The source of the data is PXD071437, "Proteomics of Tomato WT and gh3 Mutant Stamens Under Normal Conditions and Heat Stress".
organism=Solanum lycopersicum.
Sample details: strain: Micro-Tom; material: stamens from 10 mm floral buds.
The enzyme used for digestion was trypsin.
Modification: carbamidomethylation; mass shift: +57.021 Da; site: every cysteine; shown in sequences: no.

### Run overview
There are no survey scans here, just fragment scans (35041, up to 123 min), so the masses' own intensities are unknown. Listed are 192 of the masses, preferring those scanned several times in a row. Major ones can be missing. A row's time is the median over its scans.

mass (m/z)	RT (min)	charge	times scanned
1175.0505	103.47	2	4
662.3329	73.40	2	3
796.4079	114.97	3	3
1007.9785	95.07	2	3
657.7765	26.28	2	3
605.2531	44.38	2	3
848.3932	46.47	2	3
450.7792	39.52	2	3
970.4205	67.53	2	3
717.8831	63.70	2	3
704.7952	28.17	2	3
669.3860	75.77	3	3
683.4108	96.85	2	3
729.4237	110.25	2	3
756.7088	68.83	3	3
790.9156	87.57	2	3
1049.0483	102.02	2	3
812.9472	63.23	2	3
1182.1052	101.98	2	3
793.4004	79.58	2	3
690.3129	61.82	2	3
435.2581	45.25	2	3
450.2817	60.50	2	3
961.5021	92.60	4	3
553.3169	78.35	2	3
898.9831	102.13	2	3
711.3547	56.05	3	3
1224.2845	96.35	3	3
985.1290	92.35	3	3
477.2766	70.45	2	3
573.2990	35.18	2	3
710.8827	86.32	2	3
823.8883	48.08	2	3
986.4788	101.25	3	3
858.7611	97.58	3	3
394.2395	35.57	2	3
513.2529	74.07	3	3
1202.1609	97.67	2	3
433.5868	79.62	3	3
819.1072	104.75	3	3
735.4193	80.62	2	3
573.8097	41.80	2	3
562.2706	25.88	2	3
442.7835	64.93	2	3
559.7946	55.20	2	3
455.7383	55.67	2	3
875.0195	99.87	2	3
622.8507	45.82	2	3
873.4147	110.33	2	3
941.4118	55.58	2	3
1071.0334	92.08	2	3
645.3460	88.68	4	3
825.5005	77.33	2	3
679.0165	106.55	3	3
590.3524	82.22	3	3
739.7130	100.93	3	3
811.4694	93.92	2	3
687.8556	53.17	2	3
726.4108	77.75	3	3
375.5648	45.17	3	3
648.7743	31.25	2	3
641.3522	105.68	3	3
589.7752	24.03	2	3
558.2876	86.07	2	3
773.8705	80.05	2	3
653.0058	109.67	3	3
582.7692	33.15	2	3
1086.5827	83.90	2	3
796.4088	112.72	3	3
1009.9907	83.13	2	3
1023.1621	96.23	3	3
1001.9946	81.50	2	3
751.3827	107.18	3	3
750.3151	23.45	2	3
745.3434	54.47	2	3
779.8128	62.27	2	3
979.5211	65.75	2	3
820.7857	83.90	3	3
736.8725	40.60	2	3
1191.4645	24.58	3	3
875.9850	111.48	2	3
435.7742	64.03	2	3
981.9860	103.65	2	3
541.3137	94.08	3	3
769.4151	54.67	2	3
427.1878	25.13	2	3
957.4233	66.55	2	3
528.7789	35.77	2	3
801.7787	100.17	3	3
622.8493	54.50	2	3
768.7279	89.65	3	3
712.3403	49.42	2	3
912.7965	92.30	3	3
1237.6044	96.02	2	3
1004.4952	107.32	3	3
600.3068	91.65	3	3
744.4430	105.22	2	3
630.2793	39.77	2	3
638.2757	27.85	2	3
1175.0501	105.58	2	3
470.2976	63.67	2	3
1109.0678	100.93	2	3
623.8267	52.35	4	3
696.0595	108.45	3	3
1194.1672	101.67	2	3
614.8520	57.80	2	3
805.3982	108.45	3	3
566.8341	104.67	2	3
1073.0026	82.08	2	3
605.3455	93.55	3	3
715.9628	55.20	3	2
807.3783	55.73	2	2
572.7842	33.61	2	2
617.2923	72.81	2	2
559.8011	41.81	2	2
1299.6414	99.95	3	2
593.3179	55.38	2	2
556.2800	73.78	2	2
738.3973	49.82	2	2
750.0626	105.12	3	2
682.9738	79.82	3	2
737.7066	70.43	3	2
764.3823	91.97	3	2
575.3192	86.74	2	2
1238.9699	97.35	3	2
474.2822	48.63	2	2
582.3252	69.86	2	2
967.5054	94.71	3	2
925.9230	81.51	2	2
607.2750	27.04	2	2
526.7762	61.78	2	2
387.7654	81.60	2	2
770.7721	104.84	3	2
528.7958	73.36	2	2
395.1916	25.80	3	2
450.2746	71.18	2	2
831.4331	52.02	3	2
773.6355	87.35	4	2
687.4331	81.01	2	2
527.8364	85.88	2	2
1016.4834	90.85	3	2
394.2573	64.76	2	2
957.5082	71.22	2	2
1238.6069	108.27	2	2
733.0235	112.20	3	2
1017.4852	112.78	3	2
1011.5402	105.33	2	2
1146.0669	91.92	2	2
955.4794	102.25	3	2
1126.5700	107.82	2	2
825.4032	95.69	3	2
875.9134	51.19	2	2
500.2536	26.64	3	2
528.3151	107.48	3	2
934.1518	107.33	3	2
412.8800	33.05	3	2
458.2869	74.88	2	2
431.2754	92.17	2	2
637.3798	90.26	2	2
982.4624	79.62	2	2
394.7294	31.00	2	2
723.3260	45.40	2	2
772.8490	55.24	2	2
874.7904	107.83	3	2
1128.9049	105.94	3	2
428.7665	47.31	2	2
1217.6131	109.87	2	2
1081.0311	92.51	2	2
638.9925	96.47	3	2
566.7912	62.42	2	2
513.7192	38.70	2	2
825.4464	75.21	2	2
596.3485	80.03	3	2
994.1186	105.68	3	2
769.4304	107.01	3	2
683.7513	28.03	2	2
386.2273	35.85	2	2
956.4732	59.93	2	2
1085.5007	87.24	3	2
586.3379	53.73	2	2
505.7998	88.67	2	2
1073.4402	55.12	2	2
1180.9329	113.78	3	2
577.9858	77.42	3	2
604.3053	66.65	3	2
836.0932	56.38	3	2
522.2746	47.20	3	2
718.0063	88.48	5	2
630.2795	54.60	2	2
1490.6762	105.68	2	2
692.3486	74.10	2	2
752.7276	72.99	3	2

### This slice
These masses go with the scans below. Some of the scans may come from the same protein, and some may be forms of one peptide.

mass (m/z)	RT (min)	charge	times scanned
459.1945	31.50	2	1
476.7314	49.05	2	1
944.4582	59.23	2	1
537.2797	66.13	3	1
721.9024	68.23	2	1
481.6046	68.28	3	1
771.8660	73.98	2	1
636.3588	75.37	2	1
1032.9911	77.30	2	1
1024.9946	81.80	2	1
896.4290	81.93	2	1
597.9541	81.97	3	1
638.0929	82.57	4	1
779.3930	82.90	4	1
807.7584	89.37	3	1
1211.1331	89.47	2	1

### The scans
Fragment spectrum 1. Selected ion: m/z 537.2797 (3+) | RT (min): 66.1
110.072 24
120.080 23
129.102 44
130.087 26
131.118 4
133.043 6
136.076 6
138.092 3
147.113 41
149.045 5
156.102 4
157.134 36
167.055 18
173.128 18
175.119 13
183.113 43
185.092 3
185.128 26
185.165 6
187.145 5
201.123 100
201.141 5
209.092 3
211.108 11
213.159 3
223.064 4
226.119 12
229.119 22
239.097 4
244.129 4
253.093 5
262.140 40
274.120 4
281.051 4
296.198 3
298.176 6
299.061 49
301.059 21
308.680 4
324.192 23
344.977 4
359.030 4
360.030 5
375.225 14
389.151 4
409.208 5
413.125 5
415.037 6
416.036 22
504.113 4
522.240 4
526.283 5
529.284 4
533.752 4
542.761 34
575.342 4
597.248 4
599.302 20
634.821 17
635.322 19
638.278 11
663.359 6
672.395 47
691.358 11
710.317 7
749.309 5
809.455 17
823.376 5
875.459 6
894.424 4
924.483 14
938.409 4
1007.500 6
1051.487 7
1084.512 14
Proposed peptide: EVLALCDHPSILDK 0.99
Ion assignments: 147.113 y1, 262.140 y2, 375.225 y3, 575.342 y5, 672.395 y6, 809.455 y7, 924.483 y8, 1084.512 y9, 542.761 y9^2+, 599.302 y10^2+, 634.821 y11^2+, 691.358 y12^2+, 229.119 b2, 129.102 y1-18, 130.087 y1-17, 244.129 y2-18, 533.752 y9-18^2+, 211.108 b2-18, 324.192 b3-18, 201.123 a2, 157.134 int LA-28, 185.092 int PS, 185.128 int LA, 185.165 int VL-28, 213.159 int VL, 253.093 int DH, 274.120 int LC, 298.176 int PSI, 389.151 int LCD, 413.125 int CDH, 110.072 H immonium, 133.043 C(cam) immonium, 635.322 y11^2+ isotope

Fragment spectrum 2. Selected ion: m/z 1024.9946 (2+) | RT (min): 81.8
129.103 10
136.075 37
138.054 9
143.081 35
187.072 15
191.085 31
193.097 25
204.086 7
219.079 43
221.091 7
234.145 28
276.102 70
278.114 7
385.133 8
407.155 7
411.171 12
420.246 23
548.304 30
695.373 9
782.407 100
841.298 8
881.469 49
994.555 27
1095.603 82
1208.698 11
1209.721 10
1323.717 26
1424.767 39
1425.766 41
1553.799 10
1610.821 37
Proposed peptide: SMGYGETDITLVSFQSVSK 0.99
Ion assignments: 234.145 y2, 420.246 y4, 548.304 y5, 695.373 y6, 782.407 y7, 881.469 y8, 994.555 y9, 1095.603 y10, 1208.698 y11, 1323.717 y12, 1424.767 y13, 1553.799 y14, 1610.821 y15, 219.079 b2, 276.102 b3, 841.298 b8, 129.103 y1-18, 191.085 a2, 187.072 int GE, 193.097 int GY-28, 221.091 int GY, 278.114 int GYG, 407.155 int GYGE, 136.075 Y immonium, 1425.766 y13 isotope

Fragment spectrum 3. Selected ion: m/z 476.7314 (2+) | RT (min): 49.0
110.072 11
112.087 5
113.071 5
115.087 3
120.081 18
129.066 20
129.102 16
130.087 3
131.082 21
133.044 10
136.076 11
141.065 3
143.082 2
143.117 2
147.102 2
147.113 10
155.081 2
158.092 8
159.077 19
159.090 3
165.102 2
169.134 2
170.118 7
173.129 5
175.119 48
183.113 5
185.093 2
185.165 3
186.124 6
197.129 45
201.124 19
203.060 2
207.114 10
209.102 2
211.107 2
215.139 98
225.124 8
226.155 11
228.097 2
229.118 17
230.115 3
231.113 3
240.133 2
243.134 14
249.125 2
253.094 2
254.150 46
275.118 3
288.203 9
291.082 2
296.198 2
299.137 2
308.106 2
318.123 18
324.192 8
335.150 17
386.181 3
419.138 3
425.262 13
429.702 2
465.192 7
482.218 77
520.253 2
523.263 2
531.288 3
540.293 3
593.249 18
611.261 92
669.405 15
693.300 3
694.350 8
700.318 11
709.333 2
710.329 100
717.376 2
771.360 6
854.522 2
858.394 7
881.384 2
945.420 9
Proposed peptide: EIVEFCR 0.99
Ion assignments: 175.119 y1, 335.150 y2, 482.218 y3, 611.261 y4, 710.329 y5, 243.134 b2, 158.092 y1-17, 318.123 y2-17, 465.192 y3-17, 593.249 y4-18, 693.300 y5-17, 225.124 b2-18, 324.192 b3-18, 215.139 a2, 201.124 int VE-28, 211.107 int VE-18, 229.118 int VE, 308.106 int FC, 112.087 R-17 immonium, 120.081 F immonium, 133.044 C(cam) immonium

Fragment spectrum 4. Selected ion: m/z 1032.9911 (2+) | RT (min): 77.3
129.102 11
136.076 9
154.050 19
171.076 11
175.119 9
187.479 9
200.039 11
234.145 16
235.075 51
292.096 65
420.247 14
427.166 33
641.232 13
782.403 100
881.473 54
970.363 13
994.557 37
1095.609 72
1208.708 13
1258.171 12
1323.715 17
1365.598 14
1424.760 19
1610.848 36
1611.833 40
Compared with scan 2, this peptide measures about 15.99 Da heavier. Shared peaks include scan 2's y7, y8, y9, y10, y11, y12, y13 and y15. Moved by the same mass: that scan's b2 to 235.075, b3 to 292.096.
Proposed peptide: SM(+15.99)GYGETDITLVSFQSVSK 0.99
Ion assignments: 234.145 y2, 420.247 y4, 782.403 y7, 881.473 y8, 994.557 y9, 1095.609 y10, 1208.708 y11, 1323.715 y12, 1424.760 y13, 1610.848 y15, 235.075 b2, 292.096 b3, 641.232 b6, 129.102 y1-18, 171.076 b2-64, 136.076 Y immonium

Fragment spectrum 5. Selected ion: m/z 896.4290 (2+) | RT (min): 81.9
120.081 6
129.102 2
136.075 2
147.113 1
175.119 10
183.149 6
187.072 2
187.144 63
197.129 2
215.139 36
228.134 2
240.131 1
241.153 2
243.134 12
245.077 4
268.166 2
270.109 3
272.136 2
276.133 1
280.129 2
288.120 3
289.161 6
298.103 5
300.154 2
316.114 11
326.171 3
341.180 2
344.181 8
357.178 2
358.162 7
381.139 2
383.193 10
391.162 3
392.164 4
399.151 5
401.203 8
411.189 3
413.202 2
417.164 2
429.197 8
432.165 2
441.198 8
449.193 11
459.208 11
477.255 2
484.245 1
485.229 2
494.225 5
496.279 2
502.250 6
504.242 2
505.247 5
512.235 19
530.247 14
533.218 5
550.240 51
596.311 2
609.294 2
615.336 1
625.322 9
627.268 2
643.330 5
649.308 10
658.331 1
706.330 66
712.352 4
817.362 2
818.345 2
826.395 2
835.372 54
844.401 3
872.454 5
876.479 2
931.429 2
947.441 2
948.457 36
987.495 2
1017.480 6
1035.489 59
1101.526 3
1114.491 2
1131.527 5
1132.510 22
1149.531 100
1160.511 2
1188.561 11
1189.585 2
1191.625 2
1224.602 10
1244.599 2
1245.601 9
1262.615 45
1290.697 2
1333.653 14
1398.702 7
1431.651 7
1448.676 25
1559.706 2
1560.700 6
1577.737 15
Proposed peptide: TLEDALNSLEGVTCNR 0.99
Ion assignments: 175.119 y1, 289.161 y2, 449.193 y3, 550.240 y4, 649.308 y5, 706.330 y6, 835.372 y7, 948.457 y8, 1035.489 y9, 1149.531 y10, 1262.615 y11, 1333.653 y12, 1448.676 y13, 215.139 b2, 344.181 b3, 459.208 b4, 530.247 b5, 643.330 b6, 844.401 b8, 272.136 y2-17, 432.165 y3-17, 533.218 y4-17, 817.362 y7-18, 818.345 y7-17, 931.429 y8-17, 1017.480 y9-18, 1131.527 y10-18, 1132.510 y10-17, 1244.599 y11-18, 658.331 y12-18^2+, 1431.651 y13-17, 1559.706 y14-18, 1560.700 y14-17, 197.129 b2-18, 326.171 b3-18, 441.198 b4-18, 512.235 b5-18, 625.322 b6-18, 826.395 b8-18, 1224.602 b12-18, 187.144 a2, 502.250 a5, 615.336 a6, 187.072 int DA, 228.134 int LN, 245.077 int ED, 298.103 int EDA-18, 300.154 int DAL, 316.114 int EDA, 358.162 int LED, 429.197 int LEDA
Likely co-fragmented peptide: LEIIGNLVHDSVPISNDEANNAVVR [z=3] - 243.134 b2, 872.454 y8, 1101.526 y10, 1188.561 y11, 1290.697 b12, 1398.702 y13

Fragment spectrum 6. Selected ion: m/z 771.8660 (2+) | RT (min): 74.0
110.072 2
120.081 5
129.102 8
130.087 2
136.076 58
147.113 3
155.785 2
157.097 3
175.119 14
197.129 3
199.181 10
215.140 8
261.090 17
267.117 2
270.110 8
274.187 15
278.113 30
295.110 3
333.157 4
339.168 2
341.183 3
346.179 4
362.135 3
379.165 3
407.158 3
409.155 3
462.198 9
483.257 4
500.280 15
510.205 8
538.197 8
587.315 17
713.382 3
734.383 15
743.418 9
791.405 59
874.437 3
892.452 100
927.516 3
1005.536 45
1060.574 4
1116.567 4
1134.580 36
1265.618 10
Proposed peptide: GGYMEITGFSPEVR 0.99
Ion assignments: 175.119 y1, 274.187 y2, 500.280 y4, 587.315 y5, 734.383 y6, 791.405 y7, 892.452 y8, 1005.536 y9, 1134.580 y10, 1265.618 y11, 278.113 b3, 409.155 b4, 538.197 b5, 483.257 y4-17, 874.437 y8-18, 1116.567 y10-18, 510.205 a5, 197.129 int IT-18, 215.140 int IT, 261.090 int ME, 267.117 int YM-28, 295.110 int YM, 120.081 F immonium, 136.076 Y immonium

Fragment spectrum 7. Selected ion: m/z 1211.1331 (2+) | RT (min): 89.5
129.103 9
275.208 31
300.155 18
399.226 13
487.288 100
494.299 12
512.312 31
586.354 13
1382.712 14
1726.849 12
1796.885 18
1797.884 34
Proposed peptide: EGLVLLADEVYQENVYVPDKK 0.90
Ion assignments: 275.208 y2, 487.288 y4, 586.354 y5, 1382.712 y11, 1796.885 y15, 300.155 b3, 399.226 b4, 512.312 b5, 129.103 y1-18, 494.299 b5-18, 1797.884 y15 isotope

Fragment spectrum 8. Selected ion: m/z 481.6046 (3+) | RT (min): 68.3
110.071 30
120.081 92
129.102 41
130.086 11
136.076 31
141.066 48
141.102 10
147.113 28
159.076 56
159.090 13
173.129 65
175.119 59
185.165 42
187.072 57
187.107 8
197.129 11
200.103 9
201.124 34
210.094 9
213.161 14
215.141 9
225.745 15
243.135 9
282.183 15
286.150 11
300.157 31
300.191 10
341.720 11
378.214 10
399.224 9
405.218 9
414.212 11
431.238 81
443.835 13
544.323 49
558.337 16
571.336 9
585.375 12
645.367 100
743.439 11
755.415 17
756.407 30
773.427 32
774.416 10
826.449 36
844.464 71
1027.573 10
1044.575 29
Proposed peptide: GEIVSIAQTLQQR 0.99
Ion assignments: 175.119 y1, 431.238 y3, 544.323 y4, 645.367 y5, 773.427 y6, 844.464 y7, 1044.575 y9, 187.072 b2, 300.157 b3, 399.224 b4, 286.150 y2-17, 414.212 y3-17, 755.415 y6-18, 756.407 y6-17, 378.214 y6-18^2+, 826.449 y7-18, 159.076 a2, 173.129 int SI-28, 185.165 int IV-28, 187.107 int VS, 197.129 int TL-18, 200.103 int AQ, 201.124 int SI, 213.161 int IV, 215.141 int TL, 243.135 int EI, 282.183 int IVS-18, 300.191 int IVS

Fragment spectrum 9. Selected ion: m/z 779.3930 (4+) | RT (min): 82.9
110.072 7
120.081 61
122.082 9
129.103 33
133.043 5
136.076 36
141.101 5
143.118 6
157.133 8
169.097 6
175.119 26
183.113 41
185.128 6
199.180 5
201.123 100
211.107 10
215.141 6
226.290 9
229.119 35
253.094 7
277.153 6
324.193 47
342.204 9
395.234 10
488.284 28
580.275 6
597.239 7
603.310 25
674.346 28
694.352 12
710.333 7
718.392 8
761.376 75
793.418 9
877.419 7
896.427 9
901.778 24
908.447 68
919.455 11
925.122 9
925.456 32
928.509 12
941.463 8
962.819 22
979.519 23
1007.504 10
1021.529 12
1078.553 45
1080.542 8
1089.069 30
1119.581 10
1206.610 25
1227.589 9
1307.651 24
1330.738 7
Proposed peptide: EVLALCDHPSILDKSETQGLFSADAIER 0.90
Ion assignments: 175.119 y1, 488.284 y4, 603.310 y5, 674.346 y6, 761.376 y7, 908.447 y8, 1021.529 y9, 1078.553 y10, 1206.610 y11, 1307.651 y12, 1089.069 y20^2+, 925.122 y25^3+, 962.819 y26^3+, 229.119 b2, 342.204 b3, 710.333 y13-17^2+, 1080.542 y20-17^2+, 211.107 b2-18, 324.193 b3-18, 395.234 b4-18, 201.123 a2, 157.133 int LA-28, 185.128 int LA, 253.094 int DH, 110.072 H immonium, 120.081 F immonium, 133.043 C(cam) immonium

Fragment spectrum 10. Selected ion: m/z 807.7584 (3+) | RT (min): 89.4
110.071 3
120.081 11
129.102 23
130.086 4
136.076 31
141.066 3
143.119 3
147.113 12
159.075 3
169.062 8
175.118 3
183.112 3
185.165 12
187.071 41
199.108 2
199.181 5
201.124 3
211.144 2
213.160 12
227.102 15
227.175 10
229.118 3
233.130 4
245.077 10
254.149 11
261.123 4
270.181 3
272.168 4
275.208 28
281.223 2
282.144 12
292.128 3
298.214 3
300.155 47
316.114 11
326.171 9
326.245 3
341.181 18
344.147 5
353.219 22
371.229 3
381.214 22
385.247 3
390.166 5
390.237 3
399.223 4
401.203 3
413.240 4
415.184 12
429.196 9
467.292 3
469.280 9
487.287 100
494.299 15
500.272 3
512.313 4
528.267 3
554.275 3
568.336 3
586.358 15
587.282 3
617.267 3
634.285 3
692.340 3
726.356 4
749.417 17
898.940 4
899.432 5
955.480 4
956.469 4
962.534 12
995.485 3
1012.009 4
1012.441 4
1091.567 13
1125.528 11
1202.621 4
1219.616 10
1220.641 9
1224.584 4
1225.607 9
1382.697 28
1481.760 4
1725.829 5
Same neutral mass as scan 7, in a different charge state and at about the same time. The peaks in common include that scan's b3, b4, b5, y2, y4, y5 and y11.
Proposed peptide: EGLVLLADEVYQENVYVPDKK 0.99
Ion assignments: 147.113 y1, 275.208 y2, 390.237 y3, 487.287 y4, 586.358 y5, 749.417 y6, 962.534 y8, 1091.567 y9, 1219.616 y10, 1382.697 y11, 1481.760 y12, 1725.829 y14, 898.940 y15^2+, 955.480 y16^2+, 1012.009 y17^2+, 187.071 b2, 300.155 b3, 399.223 b4, 512.313 b5, 1202.621 b11, 129.102 y1-18, 130.086 y1-17, 469.280 y4-18, 568.336 y5-18, 169.062 b2-18, 282.144 b3-18, 381.214 b4-18, 494.299 b5-18, 159.075 a2, 371.229 a4, 185.165 int LV-28, 199.181 int LL-28, 201.124 int EV-28, 213.160 int LV, 227.175 int LL, 229.118 int EV, 245.077 int DE, 270.181 int GLV, 292.128 int YQ, 298.214 int LLA, 316.114 int ADE, 326.245 int LVL, 341.181 int PDK, 344.147 int DEV, 413.240 int LLAD, 415.184 int ADEV, 429.196 int LADE, 136.076 Y immonium

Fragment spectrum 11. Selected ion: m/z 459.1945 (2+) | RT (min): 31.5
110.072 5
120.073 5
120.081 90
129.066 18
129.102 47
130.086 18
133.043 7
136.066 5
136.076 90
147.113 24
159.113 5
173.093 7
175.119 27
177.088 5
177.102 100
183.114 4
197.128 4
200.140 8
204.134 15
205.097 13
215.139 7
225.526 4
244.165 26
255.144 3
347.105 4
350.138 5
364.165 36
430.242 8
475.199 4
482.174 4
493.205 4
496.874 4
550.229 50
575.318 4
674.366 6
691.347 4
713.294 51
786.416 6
Proposed peptide: GFYGECGK 0.99
Ion assignments: 147.113 y1, 204.134 y2, 364.165 y3, 493.205 y4, 550.229 y5, 713.294 y6, 205.097 b2, 129.102 y1-18, 130.086 y1-17, 475.199 y4-18, 177.102 a2, 350.138 int YGE, 120.081 F immonium, 133.043 C(cam) immonium, 136.076 Y immonium

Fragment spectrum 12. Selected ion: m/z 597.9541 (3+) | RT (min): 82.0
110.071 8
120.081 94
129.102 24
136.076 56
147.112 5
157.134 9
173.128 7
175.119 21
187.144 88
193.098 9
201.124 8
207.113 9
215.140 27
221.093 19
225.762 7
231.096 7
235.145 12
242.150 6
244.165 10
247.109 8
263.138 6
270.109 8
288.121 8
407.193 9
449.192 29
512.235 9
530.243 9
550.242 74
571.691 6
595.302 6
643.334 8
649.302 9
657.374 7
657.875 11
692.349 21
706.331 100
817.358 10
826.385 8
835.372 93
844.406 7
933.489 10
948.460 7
The same neutral mass as scan 5, in a different charge state and at about the same time. Recurring here: that scan's b8, y1, y3, y4, y5, y6, y7 and y8.
Proposed peptide: TLEDALNSLEGVTCNR 0.99
Ion assignments: 175.119 y1, 449.192 y3, 550.242 y4, 649.302 y5, 706.331 y6, 835.372 y7, 948.460 y8, 215.140 b2, 530.243 b5, 643.334 b6, 844.406 b8, 817.358 y7-18, 512.235 b5-18, 826.385 b8-18, 187.144 a2, 173.128 int SL-28, 201.124 int SL

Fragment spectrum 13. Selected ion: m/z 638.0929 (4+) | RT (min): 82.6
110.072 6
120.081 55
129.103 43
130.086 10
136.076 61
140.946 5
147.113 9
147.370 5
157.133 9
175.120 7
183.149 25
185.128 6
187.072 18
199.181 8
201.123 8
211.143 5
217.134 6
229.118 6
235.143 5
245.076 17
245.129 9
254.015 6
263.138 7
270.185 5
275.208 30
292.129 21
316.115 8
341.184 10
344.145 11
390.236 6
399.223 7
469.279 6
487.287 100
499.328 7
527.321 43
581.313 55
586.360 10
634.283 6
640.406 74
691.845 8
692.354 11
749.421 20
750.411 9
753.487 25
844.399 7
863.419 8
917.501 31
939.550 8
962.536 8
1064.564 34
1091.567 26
Compared with scan 10, this peptide measures about 128.09 Da heavier. The peaks in common include that scan's y1, y2, y3, y4, y5, y6, y8 and y9. Moved by the same mass: that scan's b4 to 527.321 (b5 here), b5 to 640.406 (b6 here).
Proposed peptide: KEGLVLLADEVYQENVYVPDKK 0.99
Ion assignments: 147.113 y1, 275.208 y2, 390.236 y3, 487.287 y4, 586.360 y5, 749.421 y6, 962.536 y8, 1091.567 y9, 691.845 y11^2+, 863.419 y14^2+, 527.321 b5, 640.406 b6, 753.487 b7, 939.550 b9, 129.103 y1-18, 130.086 y1-17, 469.279 y4-18, 235.143 y4-18^2+, 499.328 a5, 157.133 int LA-28, 185.128 int LA, 187.072 int EG, 201.123 int EV-28, 229.118 int EV, 245.076 int DE, 263.138 int VY, 292.129 int YQ, 316.115 int ADE, 341.184 int PDK, 344.145 int DEV, 399.223 int EGLV, 136.076 Y immonium

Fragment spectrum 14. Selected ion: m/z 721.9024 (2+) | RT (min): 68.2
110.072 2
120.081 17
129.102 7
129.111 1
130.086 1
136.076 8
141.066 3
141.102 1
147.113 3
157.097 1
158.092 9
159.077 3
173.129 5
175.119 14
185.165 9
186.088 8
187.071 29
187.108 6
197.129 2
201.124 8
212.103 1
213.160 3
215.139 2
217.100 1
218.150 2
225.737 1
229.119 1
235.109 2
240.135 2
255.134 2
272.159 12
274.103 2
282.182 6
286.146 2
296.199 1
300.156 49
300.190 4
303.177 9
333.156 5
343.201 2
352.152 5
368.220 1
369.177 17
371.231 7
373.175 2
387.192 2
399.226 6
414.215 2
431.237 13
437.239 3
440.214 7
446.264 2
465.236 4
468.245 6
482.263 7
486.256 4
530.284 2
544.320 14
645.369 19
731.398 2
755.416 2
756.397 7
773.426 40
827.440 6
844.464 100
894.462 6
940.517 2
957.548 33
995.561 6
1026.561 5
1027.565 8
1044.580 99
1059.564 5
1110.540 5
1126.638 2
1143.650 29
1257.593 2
The same neutral mass as scan 8, in a different charge state and at about the same time. The peaks in common include scan 8's b4, y1, y3, y4, y5, y6, y7 and y9.
Proposed peptide: GEIVSIAQTLQQR 0.99
Ion assignments: 175.119 y1, 303.177 y2, 431.237 y3, 544.320 y4, 645.369 y5, 773.426 y6, 844.464 y7, 957.548 y8, 1044.580 y9, 1143.650 y10, 187.071 b2, 300.156 b3, 399.226 b4, 486.256 b5, 158.092 y1-17, 755.416 y6-18, 756.397 y6-17, 827.440 y7-17, 940.517 y8-17, 1026.561 y9-18, 468.245 b5-18, 159.077 a2, 272.159 a3, 371.231 a4, 173.129 int SI-28, 185.165 int IV-28, 187.108 int VS, 197.129 int TL-18, 201.124 int SI, 213.160 int IV, 215.139 int TL, 282.182 int IVS-18, 300.190 int IVS

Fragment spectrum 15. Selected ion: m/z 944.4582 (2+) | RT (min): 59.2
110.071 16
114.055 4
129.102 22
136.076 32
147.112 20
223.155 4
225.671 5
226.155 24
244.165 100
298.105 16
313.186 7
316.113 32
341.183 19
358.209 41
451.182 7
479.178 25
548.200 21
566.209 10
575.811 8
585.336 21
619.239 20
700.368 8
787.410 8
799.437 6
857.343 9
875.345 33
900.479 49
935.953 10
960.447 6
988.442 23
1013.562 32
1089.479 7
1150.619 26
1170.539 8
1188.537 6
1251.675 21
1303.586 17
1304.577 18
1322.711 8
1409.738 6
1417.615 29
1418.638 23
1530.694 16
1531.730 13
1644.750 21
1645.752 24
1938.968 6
Proposed peptide: (+42.01)-ASDYSATHITVDNINPK 0.99
Ion assignments: 147.112 y1, 244.165 y2, 358.209 y3, 585.336 y5, 700.368 y6, 799.437 y7, 900.479 y8, 1013.562 y9, 1150.619 y10, 575.811 y10^2+, 1251.675 y11, 1322.711 y12, 1409.738 y13, 114.055 b1, 316.113 b3, 479.178 b4, 566.209 b5, 875.345 b8, 988.442 b9, 1089.479 b10, 1188.537 b11, 1303.586 b12, 1417.615 b13, 1530.694 b14, 1644.750 b15, 129.102 y1-18, 226.155 y2-18, 341.183 y3-17, 298.105 b3-18, 548.200 b5-18, 619.239 b6-18, 857.343 b8-18, 1170.539 b11-18, 451.182 a4, 960.447 a9, 935.953 precursor-17^2+, 110.071 H immonium, 136.076 Y immonium, 1645.752 b15 isotope

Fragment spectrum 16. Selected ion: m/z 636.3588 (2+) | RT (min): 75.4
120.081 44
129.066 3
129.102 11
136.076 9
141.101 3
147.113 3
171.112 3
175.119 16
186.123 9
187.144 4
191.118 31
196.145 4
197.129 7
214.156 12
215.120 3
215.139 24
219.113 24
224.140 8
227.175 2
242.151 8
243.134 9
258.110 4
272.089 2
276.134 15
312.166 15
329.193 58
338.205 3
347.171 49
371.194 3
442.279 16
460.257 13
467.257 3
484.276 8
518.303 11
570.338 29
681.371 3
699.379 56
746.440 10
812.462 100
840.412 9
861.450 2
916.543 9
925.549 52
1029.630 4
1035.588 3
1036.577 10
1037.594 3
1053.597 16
Proposed peptide: AFQILEQIPGR 0.99
Ion assignments: 175.119 y1, 329.193 y3, 442.279 y4, 570.338 y5, 699.379 y6, 812.462 y7, 925.549 y8, 1053.597 y9, 219.113 b2, 347.171 b3, 460.257 b4, 312.166 y3-17, 681.371 y6-18, 1035.588 y9-18, 1036.577 y9-17, 518.303 y9-18^2+, 191.118 a2, 214.156 int QI-28, 215.139 int LE-28, 227.175 int IL, 242.151 int QI, 243.134 int LE, 258.110 int EQ, 276.134 int FQ, 371.194 int LEQ, 484.276 int QILE, 120.081 F immonium

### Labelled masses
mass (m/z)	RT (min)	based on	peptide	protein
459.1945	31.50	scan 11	GFYGECGK	alanine transaminase (A0A3Q7GY85)
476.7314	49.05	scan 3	EIVEFCR	alanine transaminase (A0A3Q7GY85)
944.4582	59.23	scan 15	(+42.01)-ASDYSATHITVDNINPK	alanine transaminase (A0A3Q7GY85)
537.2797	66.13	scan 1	EVLALCDHPSILDK	alanine transaminase (A0A3Q7GY85)
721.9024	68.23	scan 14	GEIVSIAQTLQQR	alanine transaminase (A0A3Q7GY85)
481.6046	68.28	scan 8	GEIVSIAQTLQQR	alanine transaminase (A0A3Q7GY85)
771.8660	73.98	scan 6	GGYMEITGFSPEVR	alanine transaminase (A0A3Q7GY85)
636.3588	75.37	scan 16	AFQILEQIPGR	alanine transaminase (A0A3Q7GY85)
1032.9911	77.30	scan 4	SM(+15.99)GYGETDITLVSFQSVSK	alanine transaminase (A0A3Q7GY85)
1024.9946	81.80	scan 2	SMGYGETDITLVSFQSVSK	alanine transaminase (A0A3Q7GY85)
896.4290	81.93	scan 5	TLEDALNSLEGVTCNR	alanine transaminase (A0A3Q7GY85)
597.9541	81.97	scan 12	TLEDALNSLEGVTCNR	alanine transaminase (A0A3Q7GY85)
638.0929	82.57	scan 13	KEGLVLLADEVYQENVYVPDKK	alanine transaminase (A0A3Q7GY85)
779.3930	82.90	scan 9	EVLALCDHPSILDKSETQGLFSADAIER	alanine transaminase (A0A3Q7GY85)
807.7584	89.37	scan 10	EGLVLLADEVYQENVYVPDKK	alanine transaminase (A0A3Q7GY85)
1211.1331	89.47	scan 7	EGLVLLADEVYQENVYVPDKK	alanine transaminase (A0A3Q7GY85)

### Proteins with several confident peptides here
- Scans 1, 2, 3, 4, 5, 6, 7, 8, 9, 10, 11, 12, 13, 14, 15 and 16: 12 peptides of alanine transaminase (A0A3Q7GY85). These scans cover residues 2-18, 28-40, 95-133, 269-297, 307-333, 335-348 and 403-418 of its 508 residues.